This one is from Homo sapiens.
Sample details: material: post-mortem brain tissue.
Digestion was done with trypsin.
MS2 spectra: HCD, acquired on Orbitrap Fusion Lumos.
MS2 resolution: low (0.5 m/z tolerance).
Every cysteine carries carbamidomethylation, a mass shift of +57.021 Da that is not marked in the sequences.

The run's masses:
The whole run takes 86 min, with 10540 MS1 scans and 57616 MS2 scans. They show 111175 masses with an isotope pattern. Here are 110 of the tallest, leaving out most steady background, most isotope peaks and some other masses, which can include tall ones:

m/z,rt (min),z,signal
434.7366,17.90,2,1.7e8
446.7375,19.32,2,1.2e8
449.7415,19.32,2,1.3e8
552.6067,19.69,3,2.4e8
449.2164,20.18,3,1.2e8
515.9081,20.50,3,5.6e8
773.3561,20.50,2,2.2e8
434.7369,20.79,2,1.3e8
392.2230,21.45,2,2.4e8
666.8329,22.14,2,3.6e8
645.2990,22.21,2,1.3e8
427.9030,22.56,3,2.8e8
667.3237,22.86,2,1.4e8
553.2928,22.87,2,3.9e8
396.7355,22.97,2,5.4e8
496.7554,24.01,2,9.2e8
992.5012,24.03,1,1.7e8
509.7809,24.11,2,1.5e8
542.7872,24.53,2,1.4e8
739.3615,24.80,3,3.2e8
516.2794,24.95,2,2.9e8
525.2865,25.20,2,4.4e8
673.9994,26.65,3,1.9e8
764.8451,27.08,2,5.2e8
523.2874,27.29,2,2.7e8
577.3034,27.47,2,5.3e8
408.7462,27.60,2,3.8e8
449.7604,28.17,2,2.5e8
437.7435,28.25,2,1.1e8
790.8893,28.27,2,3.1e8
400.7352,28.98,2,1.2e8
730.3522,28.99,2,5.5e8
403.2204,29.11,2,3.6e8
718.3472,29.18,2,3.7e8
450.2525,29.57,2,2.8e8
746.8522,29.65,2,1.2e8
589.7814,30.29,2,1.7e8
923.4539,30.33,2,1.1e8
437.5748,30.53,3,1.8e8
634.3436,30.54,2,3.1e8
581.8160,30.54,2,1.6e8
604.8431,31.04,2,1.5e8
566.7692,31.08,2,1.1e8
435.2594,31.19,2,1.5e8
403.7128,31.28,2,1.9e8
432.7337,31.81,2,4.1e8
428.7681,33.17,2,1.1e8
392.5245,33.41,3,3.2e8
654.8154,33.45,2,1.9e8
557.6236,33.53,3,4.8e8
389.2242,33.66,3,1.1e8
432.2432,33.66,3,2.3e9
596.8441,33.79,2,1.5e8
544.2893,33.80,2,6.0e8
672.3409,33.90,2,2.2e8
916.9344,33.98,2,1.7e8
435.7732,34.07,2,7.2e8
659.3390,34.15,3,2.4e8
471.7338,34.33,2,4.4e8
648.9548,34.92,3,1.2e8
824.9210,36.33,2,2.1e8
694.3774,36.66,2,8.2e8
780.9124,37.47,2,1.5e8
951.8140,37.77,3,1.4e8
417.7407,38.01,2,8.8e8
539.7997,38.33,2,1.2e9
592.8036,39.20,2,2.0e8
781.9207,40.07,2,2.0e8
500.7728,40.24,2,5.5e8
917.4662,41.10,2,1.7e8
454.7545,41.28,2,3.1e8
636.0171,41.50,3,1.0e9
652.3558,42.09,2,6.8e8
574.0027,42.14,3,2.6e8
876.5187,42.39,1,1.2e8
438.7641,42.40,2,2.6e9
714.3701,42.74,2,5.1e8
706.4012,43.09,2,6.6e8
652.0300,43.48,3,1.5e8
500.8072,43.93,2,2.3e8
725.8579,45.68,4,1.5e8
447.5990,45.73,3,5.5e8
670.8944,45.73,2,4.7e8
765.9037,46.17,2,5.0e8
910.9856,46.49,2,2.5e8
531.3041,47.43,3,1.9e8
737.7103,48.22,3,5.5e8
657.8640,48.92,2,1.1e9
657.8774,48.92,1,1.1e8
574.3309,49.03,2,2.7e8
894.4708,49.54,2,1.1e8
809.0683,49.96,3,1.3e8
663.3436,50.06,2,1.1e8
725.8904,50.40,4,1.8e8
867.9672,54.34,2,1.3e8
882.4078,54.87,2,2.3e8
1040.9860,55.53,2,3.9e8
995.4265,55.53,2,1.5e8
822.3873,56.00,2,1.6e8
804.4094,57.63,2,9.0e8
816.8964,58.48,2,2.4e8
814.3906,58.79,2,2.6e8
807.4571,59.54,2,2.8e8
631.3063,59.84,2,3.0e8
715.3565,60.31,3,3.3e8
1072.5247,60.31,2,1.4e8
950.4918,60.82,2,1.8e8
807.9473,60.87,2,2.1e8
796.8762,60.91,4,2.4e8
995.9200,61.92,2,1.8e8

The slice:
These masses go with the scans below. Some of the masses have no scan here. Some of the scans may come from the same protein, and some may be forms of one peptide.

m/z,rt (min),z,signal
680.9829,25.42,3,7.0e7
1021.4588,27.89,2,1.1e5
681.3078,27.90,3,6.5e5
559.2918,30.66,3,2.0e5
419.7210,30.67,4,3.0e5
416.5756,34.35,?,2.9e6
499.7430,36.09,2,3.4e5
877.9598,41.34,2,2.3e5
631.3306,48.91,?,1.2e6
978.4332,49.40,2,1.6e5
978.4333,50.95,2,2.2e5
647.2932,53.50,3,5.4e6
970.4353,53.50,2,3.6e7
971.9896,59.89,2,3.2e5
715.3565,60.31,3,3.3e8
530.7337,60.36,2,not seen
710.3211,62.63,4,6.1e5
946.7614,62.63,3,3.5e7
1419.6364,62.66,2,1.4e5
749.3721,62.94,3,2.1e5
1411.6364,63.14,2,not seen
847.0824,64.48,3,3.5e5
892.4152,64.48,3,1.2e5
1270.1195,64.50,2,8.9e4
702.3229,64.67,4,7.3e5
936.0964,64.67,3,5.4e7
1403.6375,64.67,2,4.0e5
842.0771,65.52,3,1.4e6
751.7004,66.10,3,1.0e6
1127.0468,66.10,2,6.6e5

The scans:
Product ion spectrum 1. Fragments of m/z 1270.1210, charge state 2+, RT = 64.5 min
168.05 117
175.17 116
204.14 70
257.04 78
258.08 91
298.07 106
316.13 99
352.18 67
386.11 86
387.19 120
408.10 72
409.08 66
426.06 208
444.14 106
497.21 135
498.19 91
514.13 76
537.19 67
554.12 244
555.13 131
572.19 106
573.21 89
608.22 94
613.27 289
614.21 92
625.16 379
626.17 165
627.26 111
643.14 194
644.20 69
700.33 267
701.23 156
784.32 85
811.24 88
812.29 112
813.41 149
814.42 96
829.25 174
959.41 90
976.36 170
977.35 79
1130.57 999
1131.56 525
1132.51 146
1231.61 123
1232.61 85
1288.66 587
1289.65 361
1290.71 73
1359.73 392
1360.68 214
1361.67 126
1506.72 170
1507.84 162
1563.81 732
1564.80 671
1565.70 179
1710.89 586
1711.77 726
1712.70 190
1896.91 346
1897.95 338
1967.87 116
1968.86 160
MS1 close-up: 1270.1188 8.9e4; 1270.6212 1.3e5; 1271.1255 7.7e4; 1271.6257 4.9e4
Proposed sequence: EGEQQAWFGFAGTPGYLSPEVLR, 0.99
Matched peaks: 175.17 y1; 298.07 b3-H2O; 316.13 b3; 387.19 y3; 426.06 b4-H2O; 444.14 b4; 554.12 b5-H2O; 572.19 b5; 613.27 y5; 614.21 y5 isotope; 625.16 b6-H2O; 643.14 b6; 644.20 b6 isotope; 700.33 y6; 701.23 y6 isotope; 811.24 b7-H2O; 812.29 b7-NH3; 813.41 y7; 814.42 y7 isotope; 829.25 b7; 959.41 b8-NH3 or y8-NH3; 976.36 b8; 977.35 b8 isotope; 1130.57 y10; 1131.56 y10 isotope; 1231.61 y11; 1232.61 y11 isotope; 1288.66 y12; 1289.65 y12 isotope; 1359.73 y13; 1360.68 y13 isotope; 1506.72 y14; 1507.84 y14 isotope; 1563.81 y15; 1564.80 y15 isotope; 1710.89 y16; 1711.77 y16 isotope; 1896.91 y17; 1897.95 y17 isotope; 1967.87 y18; 1968.86 y18 isotope

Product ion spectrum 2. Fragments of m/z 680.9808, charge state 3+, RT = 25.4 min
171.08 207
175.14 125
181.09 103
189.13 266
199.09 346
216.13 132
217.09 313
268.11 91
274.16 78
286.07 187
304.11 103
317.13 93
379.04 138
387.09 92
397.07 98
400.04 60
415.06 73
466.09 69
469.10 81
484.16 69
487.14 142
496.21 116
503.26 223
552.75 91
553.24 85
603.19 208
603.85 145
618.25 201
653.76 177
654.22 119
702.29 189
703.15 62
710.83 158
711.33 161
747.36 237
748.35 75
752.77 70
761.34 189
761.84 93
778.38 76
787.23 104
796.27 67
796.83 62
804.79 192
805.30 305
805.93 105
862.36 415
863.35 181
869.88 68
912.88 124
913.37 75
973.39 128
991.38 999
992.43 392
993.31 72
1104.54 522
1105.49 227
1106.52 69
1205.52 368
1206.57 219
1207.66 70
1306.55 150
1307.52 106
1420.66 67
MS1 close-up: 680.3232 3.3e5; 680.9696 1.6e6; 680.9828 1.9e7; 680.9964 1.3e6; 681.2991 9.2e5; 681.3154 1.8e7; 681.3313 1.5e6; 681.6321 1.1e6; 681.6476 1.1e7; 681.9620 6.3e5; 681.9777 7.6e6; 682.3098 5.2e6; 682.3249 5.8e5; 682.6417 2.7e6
Proposed sequence: ESSESTNTTIEDEDTKVR, 0.99
Matched peaks: 175.14 y1; 199.09 b2-H2O; 217.09 b2; 274.16 y2; 286.07 b3-H2O; 304.11 b3; 415.06 b4-H2O; 469.10 b9++; 496.21 y8++; 503.26 y4; 552.75 y9++; 603.19 y10++ or b6-H2O; 618.25 y5; 653.76 y11++; 702.29 y12-NH3++ or y12-H2O++; 711.33 y12++; 747.36 y6; 748.35 y6 isotope; 761.34 y13++; 805.30 y14++; 862.36 y7; 863.35 y7 isotope; 869.88 y15++; 912.88 y16++; 973.39 y8-H2O; 991.38 y8; 992.43 y8 isotope; 1104.54 y9; 1105.49 y9 isotope; 1205.52 y10; 1206.57 y10 isotope; 1306.55 y11; 1307.52 y11 isotope; 1420.66 y12

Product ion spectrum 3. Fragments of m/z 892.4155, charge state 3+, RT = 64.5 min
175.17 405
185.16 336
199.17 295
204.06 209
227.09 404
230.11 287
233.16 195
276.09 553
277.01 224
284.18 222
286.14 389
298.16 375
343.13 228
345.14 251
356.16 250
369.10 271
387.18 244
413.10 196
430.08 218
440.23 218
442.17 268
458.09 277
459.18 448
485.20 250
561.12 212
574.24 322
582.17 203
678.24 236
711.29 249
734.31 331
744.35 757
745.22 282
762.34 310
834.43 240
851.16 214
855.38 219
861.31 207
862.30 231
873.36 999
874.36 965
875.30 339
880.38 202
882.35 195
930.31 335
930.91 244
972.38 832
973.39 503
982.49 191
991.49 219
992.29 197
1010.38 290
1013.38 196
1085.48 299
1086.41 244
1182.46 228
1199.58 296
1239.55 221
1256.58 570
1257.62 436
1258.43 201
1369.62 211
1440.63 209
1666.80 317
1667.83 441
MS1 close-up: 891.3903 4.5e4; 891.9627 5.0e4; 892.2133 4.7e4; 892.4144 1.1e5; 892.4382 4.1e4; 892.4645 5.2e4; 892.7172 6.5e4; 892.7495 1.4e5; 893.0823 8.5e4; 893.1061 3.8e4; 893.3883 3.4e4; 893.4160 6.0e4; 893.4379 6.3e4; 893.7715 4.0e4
Proposed sequence: CDPGMTAFEPEALGNLVEGLDFHR, 0.99
Matched peaks: 175.17 y1; 230.11 y3++; 276.09 b2; 345.14 a3; 430.08 b4; 442.17 y3-NH3; 459.18 y3; 561.12 b5; 574.24 y4; 744.35 y6; 745.22 y6 isotope; 855.38 y7-H2O; 862.30 b8-H2O; 873.36 y7; 880.38 b8; 972.38 y8; 973.39 y8 isotope; 1085.48 y9; 1086.41 y9 isotope; 1182.46 b22++ or y10-NH3; 1199.58 y10; 1239.55 y11-NH3; 1256.58 y11; 1257.62 y11 isotope; 1369.62 y12; 1440.63 y13; 1666.80 y15

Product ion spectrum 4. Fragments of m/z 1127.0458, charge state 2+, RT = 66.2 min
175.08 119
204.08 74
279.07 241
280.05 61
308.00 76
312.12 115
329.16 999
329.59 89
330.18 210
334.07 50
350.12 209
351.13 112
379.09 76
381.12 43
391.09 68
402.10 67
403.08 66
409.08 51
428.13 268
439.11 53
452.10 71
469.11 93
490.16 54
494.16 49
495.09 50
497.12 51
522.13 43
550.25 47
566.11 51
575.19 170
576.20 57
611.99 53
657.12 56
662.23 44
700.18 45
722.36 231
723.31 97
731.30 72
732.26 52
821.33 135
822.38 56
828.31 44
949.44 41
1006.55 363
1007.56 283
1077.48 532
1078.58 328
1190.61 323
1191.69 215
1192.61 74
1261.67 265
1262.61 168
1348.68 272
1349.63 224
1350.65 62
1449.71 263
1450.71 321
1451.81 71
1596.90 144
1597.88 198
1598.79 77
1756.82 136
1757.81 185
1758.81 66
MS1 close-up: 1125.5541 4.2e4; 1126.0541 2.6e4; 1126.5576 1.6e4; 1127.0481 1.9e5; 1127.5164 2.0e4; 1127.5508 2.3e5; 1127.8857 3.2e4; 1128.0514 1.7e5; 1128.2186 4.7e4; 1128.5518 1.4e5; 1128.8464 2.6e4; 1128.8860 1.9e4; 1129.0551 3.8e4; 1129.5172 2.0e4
Proposed sequence: YDAFCFTSALAGQVFFVPGR, 0.99
Matched peaks: 175.08 y1; 279.07 b2; 312.12 y3-NH3; 329.16 y3; 350.12 b3; 428.13 y4; 469.11 a4; 497.12 b4; 575.19 y5; 576.20 y5 isotope; 657.12 b5; 722.36 y6; 723.31 y6 isotope; 821.33 y7; 822.38 y7 isotope; 949.44 y8; 1006.55 y9; 1007.56 y9 isotope; 1077.48 y10; 1078.58 y10 isotope; 1190.61 y11; 1191.69 y11 isotope; 1261.67 y12; 1262.61 y12 isotope; 1348.68 y13; 1349.63 y13 isotope; 1449.71 y14; 1596.90 y15; 1756.82 y16

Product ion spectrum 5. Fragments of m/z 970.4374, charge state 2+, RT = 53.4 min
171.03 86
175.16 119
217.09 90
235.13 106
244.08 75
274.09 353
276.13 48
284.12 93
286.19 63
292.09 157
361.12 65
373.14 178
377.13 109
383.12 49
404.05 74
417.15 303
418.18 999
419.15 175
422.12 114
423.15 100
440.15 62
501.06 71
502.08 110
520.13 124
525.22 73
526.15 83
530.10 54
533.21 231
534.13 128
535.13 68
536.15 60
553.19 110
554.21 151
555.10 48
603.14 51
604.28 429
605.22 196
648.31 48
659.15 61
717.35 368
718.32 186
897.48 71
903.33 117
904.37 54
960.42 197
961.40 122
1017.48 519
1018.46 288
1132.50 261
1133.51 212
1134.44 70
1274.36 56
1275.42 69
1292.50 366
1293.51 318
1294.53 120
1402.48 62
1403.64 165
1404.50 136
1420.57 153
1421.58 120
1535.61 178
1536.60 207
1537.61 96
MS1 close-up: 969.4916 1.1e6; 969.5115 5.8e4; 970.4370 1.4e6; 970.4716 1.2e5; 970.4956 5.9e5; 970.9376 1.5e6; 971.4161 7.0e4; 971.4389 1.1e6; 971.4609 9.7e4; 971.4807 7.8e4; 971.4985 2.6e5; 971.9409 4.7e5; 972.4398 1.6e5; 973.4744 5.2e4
Proposed sequence: FSGLDQCDGGWLADGSVR, 0.99
Matched peaks: 175.16 y1; 217.09 b2-H2O; 235.13 b2; 274.09 y2; 292.09 b3; 361.12 y3; 377.13 a4; 418.18 y4; 419.15 y4 isotope; 502.08 b5-H2O; 520.13 b5; 533.21 y5; 604.28 y6; 605.22 y6 isotope; 648.31 b6; 717.35 y7; 718.32 y7 isotope; 903.33 y8; 904.37 y8 isotope; 960.42 y9; 1017.48 y10; 1018.46 y10 isotope; 1132.50 y11; 1133.51 y11 isotope; 1274.36 y12-H2O; 1275.42 y12-NH3; 1292.50 y12; 1293.51 y12 isotope; 1402.48 y13-H2O; 1403.64 y13-NH3; 1404.50 y13-NH3 isotope; 1420.57 y13; 1421.58 y13 isotope; 1535.61 y14; 1536.60 y14 isotope

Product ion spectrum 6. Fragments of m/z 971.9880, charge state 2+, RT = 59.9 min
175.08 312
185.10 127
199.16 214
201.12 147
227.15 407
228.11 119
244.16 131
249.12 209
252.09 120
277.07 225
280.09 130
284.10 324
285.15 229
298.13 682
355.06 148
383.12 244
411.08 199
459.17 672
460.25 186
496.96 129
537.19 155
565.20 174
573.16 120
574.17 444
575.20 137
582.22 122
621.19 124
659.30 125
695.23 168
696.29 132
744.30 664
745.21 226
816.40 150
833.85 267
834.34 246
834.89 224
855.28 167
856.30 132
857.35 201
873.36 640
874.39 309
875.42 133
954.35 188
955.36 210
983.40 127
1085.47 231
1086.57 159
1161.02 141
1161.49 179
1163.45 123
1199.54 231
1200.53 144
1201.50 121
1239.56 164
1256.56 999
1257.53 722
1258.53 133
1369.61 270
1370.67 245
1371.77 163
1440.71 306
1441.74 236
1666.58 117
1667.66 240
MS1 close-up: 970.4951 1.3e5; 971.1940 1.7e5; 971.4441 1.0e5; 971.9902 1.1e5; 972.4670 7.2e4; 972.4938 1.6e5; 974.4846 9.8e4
Relative to scan 3, the neutral mass is about 732.26 Da lighter. Shared peaks include scan 3's y1, y3, y7, y9, y11 and y13.
Proposed sequence: FEPEALGNLVEGLDFHR, 0.99
Matched peaks: 175.08 y1; 249.12 a2; 277.07 b2; 459.17 y3; 460.25 y3 isotope; 574.17 y4 or b5; 659.30 a6; 744.30 y6 or b7; 833.85 y15++; 855.28 y7-H2O; 873.36 y7; 874.39 y7 isotope; 954.35 b9-NH3; 955.36 y8-NH3; 1085.47 y9; 1086.57 y9 isotope; 1199.54 y10 or b11; 1239.56 b12-NH3 or y11-NH3; 1256.56 y11; 1257.53 y11 isotope; 1369.61 y12 or b13; 1440.71 y13; 1441.74 y13 isotope

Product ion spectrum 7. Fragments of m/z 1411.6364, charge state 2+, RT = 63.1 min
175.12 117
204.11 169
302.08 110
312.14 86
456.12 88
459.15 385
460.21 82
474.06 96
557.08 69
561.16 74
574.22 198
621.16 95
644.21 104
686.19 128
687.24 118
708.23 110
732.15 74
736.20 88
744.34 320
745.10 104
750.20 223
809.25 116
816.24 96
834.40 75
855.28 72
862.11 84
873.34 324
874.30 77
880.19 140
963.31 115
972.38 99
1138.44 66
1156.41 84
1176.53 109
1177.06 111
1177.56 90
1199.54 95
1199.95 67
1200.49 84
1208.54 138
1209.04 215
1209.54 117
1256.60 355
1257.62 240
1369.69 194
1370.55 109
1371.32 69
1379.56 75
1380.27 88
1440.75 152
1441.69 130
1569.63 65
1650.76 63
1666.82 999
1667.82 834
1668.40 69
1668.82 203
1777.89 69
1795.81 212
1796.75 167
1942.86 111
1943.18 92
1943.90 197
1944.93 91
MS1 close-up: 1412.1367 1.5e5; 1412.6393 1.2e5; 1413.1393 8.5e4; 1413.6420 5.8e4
Relative to scan 3, this peptide measures about 147.03 Da heavier. Recurring here: scan 3's y6, y7, y8, y10, y11, y12, y13 and y15. Moved by the same mass: that scan's b5 to 708.23 (b6 here).
Proposed sequence: MCDPGM[Oxidation]TAFEPEALGNLVEGLDFHR, 0.90; else M[Oxidation]CDPGMTAFEPEALGNLVEGLDFHR, 0.10
Localization is not certain.
Matched peaks, assuming the first: 175.12 y1; 312.14 y2; 459.15 y3; 460.21 y3 isotope; 557.08 y4-NH3; 561.16 b5; 574.22 y4; 708.23 b6; 744.34 y6; 809.25 b7; 834.40 y15++; 855.28 y7-H2O; 862.11 b8-H2O; 873.34 y7; 874.30 y7 isotope; 880.19 b8; 972.38 y8; 1138.44 b10-H2O; 1156.41 b10; 1199.54 y10; 1209.04 y22++; 1256.60 y11; 1257.62 y11 isotope; 1369.69 y12; 1370.55 y12 isotope; 1440.75 y13; 1441.69 y13 isotope; 1569.63 y14; 1666.82 y15; 1667.82 y15 isotope; 1777.89 y16-H2O; 1795.81 y16; 1796.75 y16 isotope; 1942.86 y17

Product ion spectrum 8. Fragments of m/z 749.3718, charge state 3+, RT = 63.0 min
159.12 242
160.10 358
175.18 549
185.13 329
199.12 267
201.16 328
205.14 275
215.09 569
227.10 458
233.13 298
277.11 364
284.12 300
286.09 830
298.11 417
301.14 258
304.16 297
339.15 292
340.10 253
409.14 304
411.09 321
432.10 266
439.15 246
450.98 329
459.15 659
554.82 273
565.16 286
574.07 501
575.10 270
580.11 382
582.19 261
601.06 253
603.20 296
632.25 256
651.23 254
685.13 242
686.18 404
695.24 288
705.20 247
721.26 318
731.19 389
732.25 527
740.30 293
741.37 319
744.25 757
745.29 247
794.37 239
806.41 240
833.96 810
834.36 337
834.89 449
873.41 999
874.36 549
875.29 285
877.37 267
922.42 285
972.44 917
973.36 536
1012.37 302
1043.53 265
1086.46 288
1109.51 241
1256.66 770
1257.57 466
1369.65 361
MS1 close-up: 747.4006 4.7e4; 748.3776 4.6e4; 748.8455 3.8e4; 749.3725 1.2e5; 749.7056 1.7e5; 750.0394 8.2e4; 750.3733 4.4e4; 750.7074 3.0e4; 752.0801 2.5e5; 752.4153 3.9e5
Compared with scan 6, the neutral mass is about 303.13 Da heavier. The peaks in common include scan 6's y1, y3, y7, y11 and y15++. Moved by the same mass: that scan's b2 to 580.11 (b5 here).
Proposed sequence: MTAFEPEALGNLVEGLDFHR, 0.99
Matched peaks: 175.18 y1; 205.14 a2; 233.13 b2; 286.09 b3-H2O; 304.16 b3; 339.15 b6++; 439.15 b8++; 450.98 b4; 459.15 y3; 574.07 y4; 580.11 b5; 685.13 y12++; 721.26 y13++; 744.25 y6; 745.29 y6 isotope; 806.41 b7; 833.96 y15++; 873.41 y7; 874.36 y7 isotope; 877.37 b8; 972.44 y8; 973.36 y8 isotope; 1256.66 y11; 1257.57 y11 isotope; 1369.65 y12

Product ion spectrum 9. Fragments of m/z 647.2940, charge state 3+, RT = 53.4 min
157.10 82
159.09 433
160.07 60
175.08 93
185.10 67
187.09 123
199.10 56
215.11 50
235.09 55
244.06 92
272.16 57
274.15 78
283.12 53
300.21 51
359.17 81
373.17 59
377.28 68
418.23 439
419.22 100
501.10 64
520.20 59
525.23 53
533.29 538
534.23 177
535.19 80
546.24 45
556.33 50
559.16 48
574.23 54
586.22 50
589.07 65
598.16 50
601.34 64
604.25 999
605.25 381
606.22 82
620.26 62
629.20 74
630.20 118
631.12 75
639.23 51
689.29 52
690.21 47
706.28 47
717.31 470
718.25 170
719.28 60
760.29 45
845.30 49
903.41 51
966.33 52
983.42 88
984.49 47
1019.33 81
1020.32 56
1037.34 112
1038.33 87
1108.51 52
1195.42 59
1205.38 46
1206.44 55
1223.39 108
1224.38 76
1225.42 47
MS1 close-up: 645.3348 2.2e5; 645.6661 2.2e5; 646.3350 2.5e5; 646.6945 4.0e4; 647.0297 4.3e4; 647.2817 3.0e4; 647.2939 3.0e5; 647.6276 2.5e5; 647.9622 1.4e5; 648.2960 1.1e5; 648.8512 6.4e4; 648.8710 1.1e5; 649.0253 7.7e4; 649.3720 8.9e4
Same neutral mass as scan 5, in a different charge state and at about the same time. The peaks in common include that scan's b5, y1, y2, y4, y5, y6, y7 and y8.
Proposed sequence: FSGLDQCDGGWLADGSVR, 0.99
Matched peaks: 157.10 y1-H2O; 159.09 Imm-W; 175.08 y1; 235.09 b2; 274.15 y2; 359.17 y7++; 418.23 y4; 419.22 y4 isotope; 520.20 b5; 533.29 y5; 534.23 y5 isotope; 586.22 y6-H2O; 604.25 y6; 605.25 y6 isotope; 620.26 a6; 630.20 b6-H2O; 717.31 y7; 718.25 y7 isotope; 903.41 y8; 1019.33 b10-H2O; 1037.34 b10; 1038.33 b10 isotope; 1205.38 b11-H2O; 1206.44 b11-NH3; 1223.39 b11; 1224.38 b11 isotope

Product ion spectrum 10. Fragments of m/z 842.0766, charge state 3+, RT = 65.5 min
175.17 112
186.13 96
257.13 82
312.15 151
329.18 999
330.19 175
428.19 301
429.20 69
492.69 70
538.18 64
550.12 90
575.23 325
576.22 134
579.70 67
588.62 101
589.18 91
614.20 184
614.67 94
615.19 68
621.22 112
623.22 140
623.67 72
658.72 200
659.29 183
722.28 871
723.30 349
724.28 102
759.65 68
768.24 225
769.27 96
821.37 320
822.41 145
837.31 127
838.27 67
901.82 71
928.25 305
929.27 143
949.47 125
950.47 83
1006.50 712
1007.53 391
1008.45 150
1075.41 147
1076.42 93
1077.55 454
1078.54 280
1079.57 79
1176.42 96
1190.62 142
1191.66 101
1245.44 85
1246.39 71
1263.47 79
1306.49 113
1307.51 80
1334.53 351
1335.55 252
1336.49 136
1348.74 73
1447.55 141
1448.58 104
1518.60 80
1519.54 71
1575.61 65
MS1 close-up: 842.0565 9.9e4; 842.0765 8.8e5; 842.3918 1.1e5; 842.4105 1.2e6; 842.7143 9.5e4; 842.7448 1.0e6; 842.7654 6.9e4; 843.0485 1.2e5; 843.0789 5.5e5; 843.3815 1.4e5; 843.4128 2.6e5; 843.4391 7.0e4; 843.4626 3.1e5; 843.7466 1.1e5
Against scan 4, this peptide measures about 271.13 Da heavier. The peaks in common include that scan's y5, y6, y7, y8, y9, y10, y11 and y13. Moved by the same mass: scan 4's b2 to 550.12 (b4 here), b3 to 621.22 (b5 here), b4 to 768.24 (b6 here), b5 to 928.25 (b7 here).
Proposed sequence: DRYDAFCFTSALAGQVFFVPGR, 0.99
Matched peaks: 175.17 y1; 312.15 y3-NH3; 329.18 y3; 428.19 y4; 429.20 y4 isotope; 538.18 b8++; 550.12 b4; 575.23 y5; 576.22 y5 isotope; 588.62 b9++; 621.22 b5; 658.72 b11-H2O++; 722.28 y6; 723.30 y6 isotope; 759.65 b13++; 768.24 b6; 769.27 b6 isotope; 821.37 y7; 822.41 y7 isotope; 901.82 b16++; 928.25 b7; 929.27 b7 isotope; 949.47 y8; 950.47 y8 isotope; 1006.50 y9; 1007.53 y9 isotope; 1075.41 b8; 1076.42 b8 isotope; 1077.55 y10; 1078.54 y10 isotope; 1176.42 b9; 1190.62 y11; 1191.66 y11 isotope; 1245.44 b10-H2O; 1263.47 b10; 1334.53 b11; 1335.55 b11 isotope; 1348.74 y13; 1447.55 b12; 1448.58 b12 isotope; 1518.60 b13; 1519.54 b13 isotope; 1575.61 b14

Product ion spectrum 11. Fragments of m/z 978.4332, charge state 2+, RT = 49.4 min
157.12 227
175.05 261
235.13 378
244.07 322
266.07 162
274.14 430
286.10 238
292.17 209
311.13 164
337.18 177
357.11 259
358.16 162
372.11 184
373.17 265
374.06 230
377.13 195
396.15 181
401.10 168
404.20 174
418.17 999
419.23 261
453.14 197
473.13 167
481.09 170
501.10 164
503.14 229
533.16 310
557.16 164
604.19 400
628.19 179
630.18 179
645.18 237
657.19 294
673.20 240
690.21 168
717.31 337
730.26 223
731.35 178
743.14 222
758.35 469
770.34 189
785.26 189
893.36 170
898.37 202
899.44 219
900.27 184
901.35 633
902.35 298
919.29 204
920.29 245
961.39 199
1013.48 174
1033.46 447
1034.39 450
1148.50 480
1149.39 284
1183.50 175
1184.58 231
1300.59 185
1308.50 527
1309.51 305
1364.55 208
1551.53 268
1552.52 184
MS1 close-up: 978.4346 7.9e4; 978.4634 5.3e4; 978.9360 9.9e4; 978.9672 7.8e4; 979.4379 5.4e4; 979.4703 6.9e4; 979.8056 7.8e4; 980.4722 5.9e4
Relative to scan 5, this peptide measures about 15.99 Da heavier. The peaks in common include that scan's b2, b3, y1, y2, y4, y5, y6 and y7. Shifted by that mass: scan 5's y8 to 919.29, y10 to 1033.46, y11 to 1148.50, y12 to 1308.50, y14 to 1551.53.
Proposed sequence: FSGLDQCDGGW[Oxidation]LADGSVR, 0.75; else something else, 0.25
Matched peaks: 157.12 y1-H2O; 175.05 y1; 235.13 b2; 274.14 y2; 292.17 b3; 377.13 a4; 401.10 y4-NH3; 418.17 y4; 419.23 y4 isotope; 533.16 y5; 604.19 y6; 630.18 b6-H2O; 717.31 y7; 901.35 y8-H2O; 919.29 y8; 1033.46 y10; 1148.50 y11; 1149.39 y11 isotope; 1308.50 y12; 1309.51 y12 isotope; 1551.53 y14; 1552.52 y14 isotope

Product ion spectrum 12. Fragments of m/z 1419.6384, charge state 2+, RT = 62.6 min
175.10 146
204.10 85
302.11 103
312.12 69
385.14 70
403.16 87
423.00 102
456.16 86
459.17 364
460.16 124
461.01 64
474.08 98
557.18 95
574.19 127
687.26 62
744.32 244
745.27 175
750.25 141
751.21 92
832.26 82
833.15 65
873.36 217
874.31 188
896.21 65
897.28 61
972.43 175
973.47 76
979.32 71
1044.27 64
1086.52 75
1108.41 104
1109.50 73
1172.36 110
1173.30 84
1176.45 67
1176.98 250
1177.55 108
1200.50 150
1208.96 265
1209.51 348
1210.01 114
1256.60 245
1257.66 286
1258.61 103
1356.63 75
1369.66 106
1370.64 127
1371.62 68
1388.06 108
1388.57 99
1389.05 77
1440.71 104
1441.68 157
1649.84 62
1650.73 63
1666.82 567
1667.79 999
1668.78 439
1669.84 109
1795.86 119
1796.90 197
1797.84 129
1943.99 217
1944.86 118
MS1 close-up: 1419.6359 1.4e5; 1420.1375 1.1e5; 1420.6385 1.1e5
Relative to scan 7, this peptide measures about 16.00 Da heavier. Shared peaks include scan 7's y6, y7, y8, y11, y12, y13, y15 and y16. Shifted by that mass: scan 7's b8 to 896.21, b10 to 1172.36.
Proposed sequence: M[Oxidation]CDPGM[Oxidation]TAFEPEALGNLVEGLDFHR, 0.98
Matched peaks: 175.10 y1; 312.12 y2; 423.00 b3; 459.17 y3; 460.16 y3 isotope; 557.18 y4-NH3; 574.19 y4; 687.26 y5; 744.32 y6; 873.36 y7; 896.21 b8; 972.43 y8; 973.47 y8 isotope; 1172.36 b10; 1173.30 b10 isotope; 1256.60 y11; 1369.66 y12; 1440.71 y13; 1649.84 y15-NH3; 1650.73 y15-NH3 isotope; 1666.82 y15; 1795.86 y16

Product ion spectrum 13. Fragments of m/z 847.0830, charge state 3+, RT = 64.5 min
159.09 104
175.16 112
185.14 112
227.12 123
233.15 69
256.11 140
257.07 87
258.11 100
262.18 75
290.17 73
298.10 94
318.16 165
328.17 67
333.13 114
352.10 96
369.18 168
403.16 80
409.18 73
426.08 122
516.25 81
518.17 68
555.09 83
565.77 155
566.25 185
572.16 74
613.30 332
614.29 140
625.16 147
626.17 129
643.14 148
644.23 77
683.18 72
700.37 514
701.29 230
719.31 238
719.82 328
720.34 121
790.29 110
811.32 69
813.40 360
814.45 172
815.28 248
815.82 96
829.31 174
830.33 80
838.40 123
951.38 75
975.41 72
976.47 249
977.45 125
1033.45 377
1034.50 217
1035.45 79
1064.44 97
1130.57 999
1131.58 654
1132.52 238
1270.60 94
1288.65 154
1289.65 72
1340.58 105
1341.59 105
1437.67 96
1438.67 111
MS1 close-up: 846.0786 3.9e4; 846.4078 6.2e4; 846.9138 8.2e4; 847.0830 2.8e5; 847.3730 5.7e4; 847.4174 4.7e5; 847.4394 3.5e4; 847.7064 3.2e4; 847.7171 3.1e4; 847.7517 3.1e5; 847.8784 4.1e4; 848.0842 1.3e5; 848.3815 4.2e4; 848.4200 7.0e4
Same neutral mass as scan 1, at another charge and at about the same time. The peaks in common include scan 1's b6, b7, y1, y5, y6, y7, y10 and y12.
Proposed sequence: EGEQQAWFGFAGTPGYLSPEVLR, 0.99
Matched peaks: 159.09 Imm-W; 175.16 y1; 298.10 b3-H2O; 369.18 y3-H2O; 426.08 b4-H2O; 516.25 y4; 555.09 b5-NH3; 565.77 y10++; 572.16 b5; 613.30 y5; 614.29 y5 isotope; 625.16 b6-H2O; 643.14 b6; 644.23 b6 isotope; 700.37 y6; 701.29 y6 isotope; 811.32 b7-H2O; 813.40 y7; 814.45 y7 isotope; 829.31 b7; 830.33 b7 isotope; 975.41 y18-H2O++; 976.47 y8; 977.45 y8 isotope; 1033.45 y9 or b9; 1130.57 y10; 1131.58 y10 isotope; 1270.60 y12-H2O; 1288.65 y12; 1289.65 y12 isotope

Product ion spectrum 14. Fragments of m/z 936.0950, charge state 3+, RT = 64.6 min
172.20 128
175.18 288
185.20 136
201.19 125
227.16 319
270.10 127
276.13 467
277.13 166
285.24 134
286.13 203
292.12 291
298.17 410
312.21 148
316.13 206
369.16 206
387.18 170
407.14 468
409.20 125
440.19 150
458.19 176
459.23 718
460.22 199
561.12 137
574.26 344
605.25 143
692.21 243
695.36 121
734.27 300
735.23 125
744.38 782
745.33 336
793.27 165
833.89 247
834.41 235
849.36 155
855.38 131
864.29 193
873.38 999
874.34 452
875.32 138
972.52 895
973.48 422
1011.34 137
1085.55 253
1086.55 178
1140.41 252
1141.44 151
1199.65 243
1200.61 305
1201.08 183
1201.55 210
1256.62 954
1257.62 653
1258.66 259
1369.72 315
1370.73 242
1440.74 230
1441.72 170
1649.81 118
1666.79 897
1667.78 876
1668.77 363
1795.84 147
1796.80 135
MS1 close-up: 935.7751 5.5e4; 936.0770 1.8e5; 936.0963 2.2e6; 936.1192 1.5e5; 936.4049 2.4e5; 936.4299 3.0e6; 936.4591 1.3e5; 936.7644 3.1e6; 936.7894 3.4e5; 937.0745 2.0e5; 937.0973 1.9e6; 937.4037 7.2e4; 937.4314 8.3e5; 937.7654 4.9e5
Relative to scan 7, the neutral mass is about 16.00 Da lighter. The peaks in common include scan 7's y7, y8, y10, y11, y12, y13, y15 and y16. Shifted by that mass, divided by the ion's charge: scan 7's b6 to 692.21, b7 to 793.27, b8 to 864.29, b10 to 1140.41, y22++ to 1200.61.
Proposed sequence: MCDPGMTAFEPEALGNLVEGLDFHR, 0.99
Matched peaks: 175.18 y1; 292.12 b2; 312.21 y2; 407.14 b3; 459.23 y3; 460.22 y3 isotope; 561.12 b5; 574.26 y4; 692.21 b6; 744.38 y6; 745.33 y6 isotope; 793.27 b7; 833.89 y15++; 855.38 y7-H2O; 864.29 b8; 873.38 y7; 874.34 y7 isotope; 972.52 y8; 973.48 y8 isotope; 1011.34 b9; 1085.55 y9; 1086.55 y9 isotope; 1140.41 b10; 1141.44 b10 isotope; 1199.65 y10; 1200.61 y22++; 1256.62 y11; 1257.62 y11 isotope; 1369.72 y12; 1370.73 y12 isotope; 1440.74 y13; 1441.72 y13 isotope; 1649.81 y15-NH3; 1666.79 y15; 1667.78 y15 isotope; 1795.84 y16; 1796.80 y16 isotope

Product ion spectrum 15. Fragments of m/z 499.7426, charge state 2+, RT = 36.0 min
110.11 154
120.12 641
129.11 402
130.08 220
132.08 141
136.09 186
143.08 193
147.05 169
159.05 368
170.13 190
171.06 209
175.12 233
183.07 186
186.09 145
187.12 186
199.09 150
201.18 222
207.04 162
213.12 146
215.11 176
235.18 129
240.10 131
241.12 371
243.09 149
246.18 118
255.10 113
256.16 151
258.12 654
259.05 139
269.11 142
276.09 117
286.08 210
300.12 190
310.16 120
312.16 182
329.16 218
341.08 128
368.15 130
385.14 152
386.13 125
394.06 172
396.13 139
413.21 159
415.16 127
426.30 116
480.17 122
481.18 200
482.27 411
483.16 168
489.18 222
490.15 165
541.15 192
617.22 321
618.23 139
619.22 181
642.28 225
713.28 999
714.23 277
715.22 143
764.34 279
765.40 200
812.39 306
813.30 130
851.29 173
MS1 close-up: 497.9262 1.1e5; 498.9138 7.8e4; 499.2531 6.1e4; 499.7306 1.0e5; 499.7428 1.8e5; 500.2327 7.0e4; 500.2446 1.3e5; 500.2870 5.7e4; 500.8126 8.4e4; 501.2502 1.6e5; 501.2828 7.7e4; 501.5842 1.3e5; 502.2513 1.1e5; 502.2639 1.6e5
Proposed sequence: WVATFCSK, 0.99
Matched peaks: 120.12 Imm-F; 129.11 y1-H2O; 147.05 y1; 258.12 a2; 286.08 b2; 329.16 a3; 394.06 y3; 541.15 y4; 642.28 y5; 713.28 y6; 714.23 y6 isotope; 812.39 y7; 813.30 y7 isotope

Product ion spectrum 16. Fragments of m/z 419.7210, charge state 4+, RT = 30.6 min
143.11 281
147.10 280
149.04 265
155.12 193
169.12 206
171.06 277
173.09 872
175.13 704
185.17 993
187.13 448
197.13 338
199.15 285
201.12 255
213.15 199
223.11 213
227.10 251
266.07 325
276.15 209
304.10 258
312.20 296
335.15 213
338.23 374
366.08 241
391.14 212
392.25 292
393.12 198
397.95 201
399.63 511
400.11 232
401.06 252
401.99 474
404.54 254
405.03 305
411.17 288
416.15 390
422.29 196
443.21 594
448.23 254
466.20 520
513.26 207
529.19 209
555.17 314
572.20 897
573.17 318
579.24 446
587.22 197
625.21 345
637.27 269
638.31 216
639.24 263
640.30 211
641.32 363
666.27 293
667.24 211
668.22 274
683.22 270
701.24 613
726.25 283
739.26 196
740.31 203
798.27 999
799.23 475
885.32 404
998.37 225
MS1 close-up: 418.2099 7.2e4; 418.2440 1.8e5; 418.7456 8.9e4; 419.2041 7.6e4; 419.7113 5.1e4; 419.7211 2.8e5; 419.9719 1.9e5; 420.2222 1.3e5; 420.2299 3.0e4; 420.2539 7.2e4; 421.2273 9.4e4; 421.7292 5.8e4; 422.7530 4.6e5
Proposed sequence: VITVHQISPEEMHR, 0.99
Matched peaks: 175.13 y1; 185.17 a2; 213.15 b2; 312.20 y2; 399.63 y6++; 443.21 y3; 572.20 y4; 573.17 y4 isotope; 683.22 y5-H2O or b12++; 701.24 y5; 798.27 y6; 799.23 y6 isotope; 885.32 y7; 998.37 y8

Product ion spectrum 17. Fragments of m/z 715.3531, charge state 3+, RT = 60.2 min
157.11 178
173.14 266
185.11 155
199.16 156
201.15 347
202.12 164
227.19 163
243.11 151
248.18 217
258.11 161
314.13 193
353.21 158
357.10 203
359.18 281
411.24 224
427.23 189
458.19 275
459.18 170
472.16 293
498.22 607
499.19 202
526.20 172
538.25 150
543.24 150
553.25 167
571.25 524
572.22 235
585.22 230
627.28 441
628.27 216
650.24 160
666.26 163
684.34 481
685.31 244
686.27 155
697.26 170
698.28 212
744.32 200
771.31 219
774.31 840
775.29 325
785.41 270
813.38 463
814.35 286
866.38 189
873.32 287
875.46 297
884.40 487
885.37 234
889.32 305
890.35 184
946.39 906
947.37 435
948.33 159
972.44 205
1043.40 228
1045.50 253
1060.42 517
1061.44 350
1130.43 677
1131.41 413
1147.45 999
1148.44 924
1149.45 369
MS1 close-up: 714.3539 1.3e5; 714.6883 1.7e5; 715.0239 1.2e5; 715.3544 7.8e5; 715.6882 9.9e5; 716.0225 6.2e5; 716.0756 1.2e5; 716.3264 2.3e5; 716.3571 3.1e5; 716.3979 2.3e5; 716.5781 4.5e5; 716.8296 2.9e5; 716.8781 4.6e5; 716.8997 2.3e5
Proposed sequence: VTEQLIEAISNGDFESYTK, 0.99
Matched peaks: 173.14 a2; 201.15 b2; 248.18 y2; 314.13 y5++; 411.24 y3; 458.19 b4; 498.22 y4; 499.19 y4 isotope; 543.24 a5 or b10++; 553.25 b5-H2O; 571.25 b5; 572.22 b5 isotope; 627.28 y5; 666.26 y12++ or b6-H2O; 684.34 b6; 685.31 b6 isotope; 774.31 y6; 775.29 y6 isotope; 785.41 a7; 813.38 b7; 814.35 b7 isotope; 866.38 b8-H2O; 884.40 b8; 885.37 b8 isotope; 889.32 y7; 890.35 y7 isotope; 946.39 y8; 947.37 y8 isotope; 972.44 y17++; 1043.40 y9-NH3; 1060.42 y9; 1061.44 y9 isotope; 1147.45 y10

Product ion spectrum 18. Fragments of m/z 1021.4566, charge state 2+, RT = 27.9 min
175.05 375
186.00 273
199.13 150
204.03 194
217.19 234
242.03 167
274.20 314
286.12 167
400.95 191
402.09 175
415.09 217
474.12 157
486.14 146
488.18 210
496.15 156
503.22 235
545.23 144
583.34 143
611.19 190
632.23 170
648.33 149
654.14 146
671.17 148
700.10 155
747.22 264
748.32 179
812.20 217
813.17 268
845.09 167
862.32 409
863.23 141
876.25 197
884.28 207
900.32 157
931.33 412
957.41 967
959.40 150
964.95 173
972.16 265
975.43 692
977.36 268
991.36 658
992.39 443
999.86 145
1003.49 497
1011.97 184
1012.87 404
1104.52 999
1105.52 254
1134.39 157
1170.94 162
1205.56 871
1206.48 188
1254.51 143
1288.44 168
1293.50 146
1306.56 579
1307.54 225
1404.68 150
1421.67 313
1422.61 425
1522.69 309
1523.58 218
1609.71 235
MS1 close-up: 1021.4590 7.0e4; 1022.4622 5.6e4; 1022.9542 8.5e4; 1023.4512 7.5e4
Against scan 2, the neutral mass is about 0.98 Da heavier. Recurring here: that scan's y2, y4, y6, y7, y8, y9, y10 and y11.
Proposed sequence: ESSESTN[Deamidated]TTIEDEDTKVR, 0.95
Matched peaks: 175.05 y1; 199.13 b2-H2O; 274.20 y2; 286.12 b3-H2O; 415.09 b4-H2O; 503.22 y4; 747.22 y6; 862.32 y7; 863.23 y7 isotope; 957.41 y17++; 991.36 y8; 992.39 y8 isotope; 1012.87 precursor-H2O++; 1104.52 y9; 1105.52 y9 isotope; 1205.56 y10; 1206.48 y10 isotope; 1306.56 y11; 1307.54 y11 isotope; 1404.68 y12-NH3; 1421.67 y12; 1522.69 y13; 1523.58 y13 isotope; 1609.71 y14

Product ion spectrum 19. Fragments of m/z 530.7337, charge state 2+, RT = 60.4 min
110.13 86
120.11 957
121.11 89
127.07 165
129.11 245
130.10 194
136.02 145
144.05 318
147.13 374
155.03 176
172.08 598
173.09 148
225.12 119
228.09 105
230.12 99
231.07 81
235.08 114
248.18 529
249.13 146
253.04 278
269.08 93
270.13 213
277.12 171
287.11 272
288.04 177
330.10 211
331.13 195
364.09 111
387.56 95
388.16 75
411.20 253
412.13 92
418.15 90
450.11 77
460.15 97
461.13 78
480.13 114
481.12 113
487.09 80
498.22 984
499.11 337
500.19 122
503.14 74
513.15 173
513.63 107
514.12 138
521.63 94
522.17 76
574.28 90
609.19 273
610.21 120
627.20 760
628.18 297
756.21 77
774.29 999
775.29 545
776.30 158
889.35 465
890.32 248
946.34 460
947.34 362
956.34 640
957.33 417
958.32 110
Against scan 17, this peptide measures about 1083.58 Da lighter. Shared peaks include scan 17's y2, y3, y4, y5, y6, y7 and y8.
Proposed sequence: NGDFESYTK, 0.99
Matched peaks: 120.11 Imm-F; 129.11 y1-H2O; 136.02 Imm-Y; 144.05 a2; 147.13 y1; 155.03 b2-NH3; 172.08 b2; 230.12 y2-H2O; 248.18 y2; 269.08 b3-H2O; 270.13 b3-NH3; 287.11 b3; 388.16 y6++; 411.20 y3; 412.13 y3 isotope; 498.22 y4; 499.11 y4 isotope; 521.63 precursor-H2O++; 627.20 y5; 628.18 y5 isotope; 756.21 y6-H2O; 774.29 y6; 775.29 y6 isotope; 889.35 y7; 890.32 y7 isotope; 946.34 y8

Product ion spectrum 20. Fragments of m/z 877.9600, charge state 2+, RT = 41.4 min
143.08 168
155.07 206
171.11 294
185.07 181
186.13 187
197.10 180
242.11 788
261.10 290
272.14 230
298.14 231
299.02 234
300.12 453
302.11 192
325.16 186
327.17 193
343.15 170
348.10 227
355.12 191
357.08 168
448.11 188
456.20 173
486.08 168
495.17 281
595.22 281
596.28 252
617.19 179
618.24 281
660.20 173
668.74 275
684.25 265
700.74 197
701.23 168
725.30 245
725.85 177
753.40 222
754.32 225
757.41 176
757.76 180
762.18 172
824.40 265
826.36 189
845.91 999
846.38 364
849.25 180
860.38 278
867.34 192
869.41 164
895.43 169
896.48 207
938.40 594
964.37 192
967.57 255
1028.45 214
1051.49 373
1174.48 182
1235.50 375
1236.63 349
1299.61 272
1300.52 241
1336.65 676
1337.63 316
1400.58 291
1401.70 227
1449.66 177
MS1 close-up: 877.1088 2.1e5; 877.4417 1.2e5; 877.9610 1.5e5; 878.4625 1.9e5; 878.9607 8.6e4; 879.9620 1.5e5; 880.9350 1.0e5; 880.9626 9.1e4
Proposed sequence: GAILTTM[Oxidation]LATRN[Deamidated]FSGGK, 0.80; else GAILTTM[Oxidation]LATR[Deamidated]NFSGGK, 0.15
Localization is not certain.
Matched peaks, assuming the first: 186.13 y2-H2O; 242.11 b3; 261.10 y3; 327.17 a4; 348.10 y4; 355.12 b4; 456.20 b5; 495.17 y5; 700.74 y13++; 757.41 y14++; 867.34 y8; 938.40 y9; 1051.49 y10; 1299.61 y12; 1300.52 y12 isotope; 1400.58 y13; 1401.70 y13 isotope

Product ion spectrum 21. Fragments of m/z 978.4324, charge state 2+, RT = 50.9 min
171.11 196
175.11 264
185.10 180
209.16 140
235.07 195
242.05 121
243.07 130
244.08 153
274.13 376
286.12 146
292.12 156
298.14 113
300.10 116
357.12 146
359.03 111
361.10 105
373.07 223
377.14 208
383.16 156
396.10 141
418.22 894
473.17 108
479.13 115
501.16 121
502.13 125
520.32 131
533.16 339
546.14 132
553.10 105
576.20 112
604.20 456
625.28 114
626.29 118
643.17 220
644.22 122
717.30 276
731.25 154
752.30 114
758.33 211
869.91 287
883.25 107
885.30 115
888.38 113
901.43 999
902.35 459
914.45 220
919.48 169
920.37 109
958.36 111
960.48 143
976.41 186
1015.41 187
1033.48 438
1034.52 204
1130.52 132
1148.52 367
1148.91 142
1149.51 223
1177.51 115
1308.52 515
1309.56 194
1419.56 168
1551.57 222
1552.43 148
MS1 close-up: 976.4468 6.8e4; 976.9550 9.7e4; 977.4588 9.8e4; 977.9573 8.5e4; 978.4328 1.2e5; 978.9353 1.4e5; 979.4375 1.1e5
Against scan 5, the neutral mass is about 15.99 Da heavier. Shared peaks include that scan's b5, y1, y2, y3, y4, y5, y6 and y7. Shifted by that mass: scan 5's y8 to 919.48, y9 to 976.41, y10 to 1033.48, y11 to 1148.52, y12 to 1308.52.
Proposed sequence: FSGLDQCDGGW[Oxidation]LADGSVR, 0.90
Matched peaks: 175.11 y1; 235.07 b2; 274.13 y2; 292.12 b3; 361.10 y3; 377.14 a4; 418.22 y4; 502.13 b5-H2O; 520.32 b5; 533.16 y5; 604.20 y6; 717.30 y7; 901.43 y8-H2O; 902.35 y8-H2O isotope; 919.48 y8; 920.37 y8 isotope; 976.41 y9; 1015.41 y10-H2O; 1033.48 y10; 1034.52 y10 isotope; 1130.52 y11-H2O; 1148.52 y11; 1308.52 y12; 1309.56 y12 isotope; 1419.56 y13-NH3; 1551.57 y14; 1552.43 y14 isotope

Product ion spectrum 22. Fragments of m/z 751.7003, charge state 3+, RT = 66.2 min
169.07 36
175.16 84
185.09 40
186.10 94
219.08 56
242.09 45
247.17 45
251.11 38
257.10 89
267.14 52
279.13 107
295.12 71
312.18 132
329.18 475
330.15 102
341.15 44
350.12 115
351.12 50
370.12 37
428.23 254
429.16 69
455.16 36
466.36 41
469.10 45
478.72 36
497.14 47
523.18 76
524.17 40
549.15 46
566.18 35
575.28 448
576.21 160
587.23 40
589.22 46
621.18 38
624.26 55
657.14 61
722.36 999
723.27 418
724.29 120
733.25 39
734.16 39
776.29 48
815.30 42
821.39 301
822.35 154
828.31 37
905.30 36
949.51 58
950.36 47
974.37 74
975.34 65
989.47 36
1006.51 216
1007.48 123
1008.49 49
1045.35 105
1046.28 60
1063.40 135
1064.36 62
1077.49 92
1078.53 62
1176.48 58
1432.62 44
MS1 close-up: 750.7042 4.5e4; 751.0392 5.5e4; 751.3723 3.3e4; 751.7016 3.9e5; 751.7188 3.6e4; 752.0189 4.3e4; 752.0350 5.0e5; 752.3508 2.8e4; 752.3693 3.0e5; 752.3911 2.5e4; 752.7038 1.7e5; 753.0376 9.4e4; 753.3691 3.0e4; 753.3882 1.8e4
The same neutral mass as scan 4, at another charge and at about the same time. Recurring here: that scan's y3, y4, y5, y6, y7, y8, y9 and y10.
Proposed sequence: YDAFCFTSALAGQVFFVPGR, 0.99
Matched peaks: 175.16 y1; 251.11 a2; 279.13 b2; 312.18 y3-NH3; 329.18 y3; 350.12 b3; 428.23 y4; 429.16 y4 isotope; 497.14 b4; 575.28 y5; 576.21 y5 isotope; 624.26 b11++; 657.14 b5; 722.36 y6; 723.27 y6 isotope; 776.29 a6; 821.39 y7; 822.35 y7 isotope; 905.30 b7; 949.51 y8; 974.37 b8-H2O; 989.47 y9-NH3; 1006.51 y9; 1007.48 y9 isotope; 1045.35 b9-H2O or y19++; 1063.40 b9; 1064.36 b9 isotope; 1077.49 y10; 1078.53 y10 isotope; 1176.48 b10; 1432.62 b13

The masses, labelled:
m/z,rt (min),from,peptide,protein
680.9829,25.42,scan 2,ESSESTNTTIEDEDTKVR,CAMK2A
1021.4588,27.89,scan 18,ESSESTN[Deamidated]TTIEDEDTKVR,CAMK2A
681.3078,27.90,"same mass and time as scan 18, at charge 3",ESSESTN[Deamidated]TTIEDEDTKVR,CAMK2A
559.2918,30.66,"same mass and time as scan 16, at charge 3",VITVHQISPEEMHR,B3GALT1
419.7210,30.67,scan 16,VITVHQISPEEMHR,B3GALT1
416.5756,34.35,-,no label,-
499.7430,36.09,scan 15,WVATFCSK,B3GALT1
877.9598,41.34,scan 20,GAILTTM[Oxidation]LATRN[Deamidated]FSGGK (site uncertain),CAMK2A
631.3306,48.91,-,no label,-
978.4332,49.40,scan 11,FSGLDQCDGGW[Oxidation]LADGSVR (uncertain),"HAPLN2, if the peptide is right"
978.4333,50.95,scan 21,FSGLDQCDGGW[Oxidation]LADGSVR,HAPLN2
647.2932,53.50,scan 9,FSGLDQCDGGWLADGSVR,HAPLN2
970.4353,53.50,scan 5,FSGLDQCDGGWLADGSVR,HAPLN2
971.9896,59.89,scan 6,FEPEALGNLVEGLDFHR,CAMK2A
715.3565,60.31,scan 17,VTEQLIEAISNGDFESYTK,CAMK2A
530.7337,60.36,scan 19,NGDFESYTK,CAMK2A
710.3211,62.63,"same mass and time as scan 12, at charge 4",M[Oxidation]CDPGM[Oxidation]TAFEPEALGNLVEGLDFHR,CAMK2A
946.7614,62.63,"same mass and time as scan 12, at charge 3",M[Oxidation]CDPGM[Oxidation]TAFEPEALGNLVEGLDFHR,CAMK2A
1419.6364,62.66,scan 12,M[Oxidation]CDPGM[Oxidation]TAFEPEALGNLVEGLDFHR,CAMK2A
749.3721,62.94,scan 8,MTAFEPEALGNLVEGLDFHR,CAMK2A
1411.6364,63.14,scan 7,MCDPGM[Oxidation]TAFEPEALGNLVEGLDFHR (site uncertain),CAMK2A
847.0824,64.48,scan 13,EGEQQAWFGFAGTPGYLSPEVLR,CAMK2A
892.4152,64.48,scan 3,CDPGMTAFEPEALGNLVEGLDFHR,CAMK2A
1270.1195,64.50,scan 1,EGEQQAWFGFAGTPGYLSPEVLR,CAMK2A
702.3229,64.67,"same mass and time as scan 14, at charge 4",MCDPGMTAFEPEALGNLVEGLDFHR,CAMK2A
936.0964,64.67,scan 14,MCDPGMTAFEPEALGNLVEGLDFHR,CAMK2A
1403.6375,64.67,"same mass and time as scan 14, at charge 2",MCDPGMTAFEPEALGNLVEGLDFHR,CAMK2A
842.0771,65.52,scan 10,DRYDAFCFTSALAGQVFFVPGR,HAPLN2
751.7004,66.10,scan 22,YDAFCFTSALAGQVFFVPGR,HAPLN2
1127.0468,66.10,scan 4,YDAFCFTSALAGQVFFVPGR,HAPLN2

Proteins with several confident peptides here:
- Scans 1, 2, 3, 6, 7, 8, 12, 13, 14, 17, 18, 19 and 20: 9 peptides of Calcium/calmodulin-dependent protein kinase type II subunit alpha (CAMK2A, Q9UQM7). These scans cover residues 164-186, 301-317, 329-346 and 353-396 of its 478 residues.
- Scans 4, 5, 9, 10, 21 and 22: 3 peptides of Hyaluronan and proteoglycan link protein 2 (HAPLN2, Q9GZV7). These scans cover residues 234-255 and 284-301 of its 340 residues. Scan 11 may belong here too.
- Scans 15 and 16: 2 peptides of Beta-1,3-galactosyltransferase 1 (B3GALT1, Q9Y5Z6). These scans cover residues 162-169 and 300-313 of its 326 residues.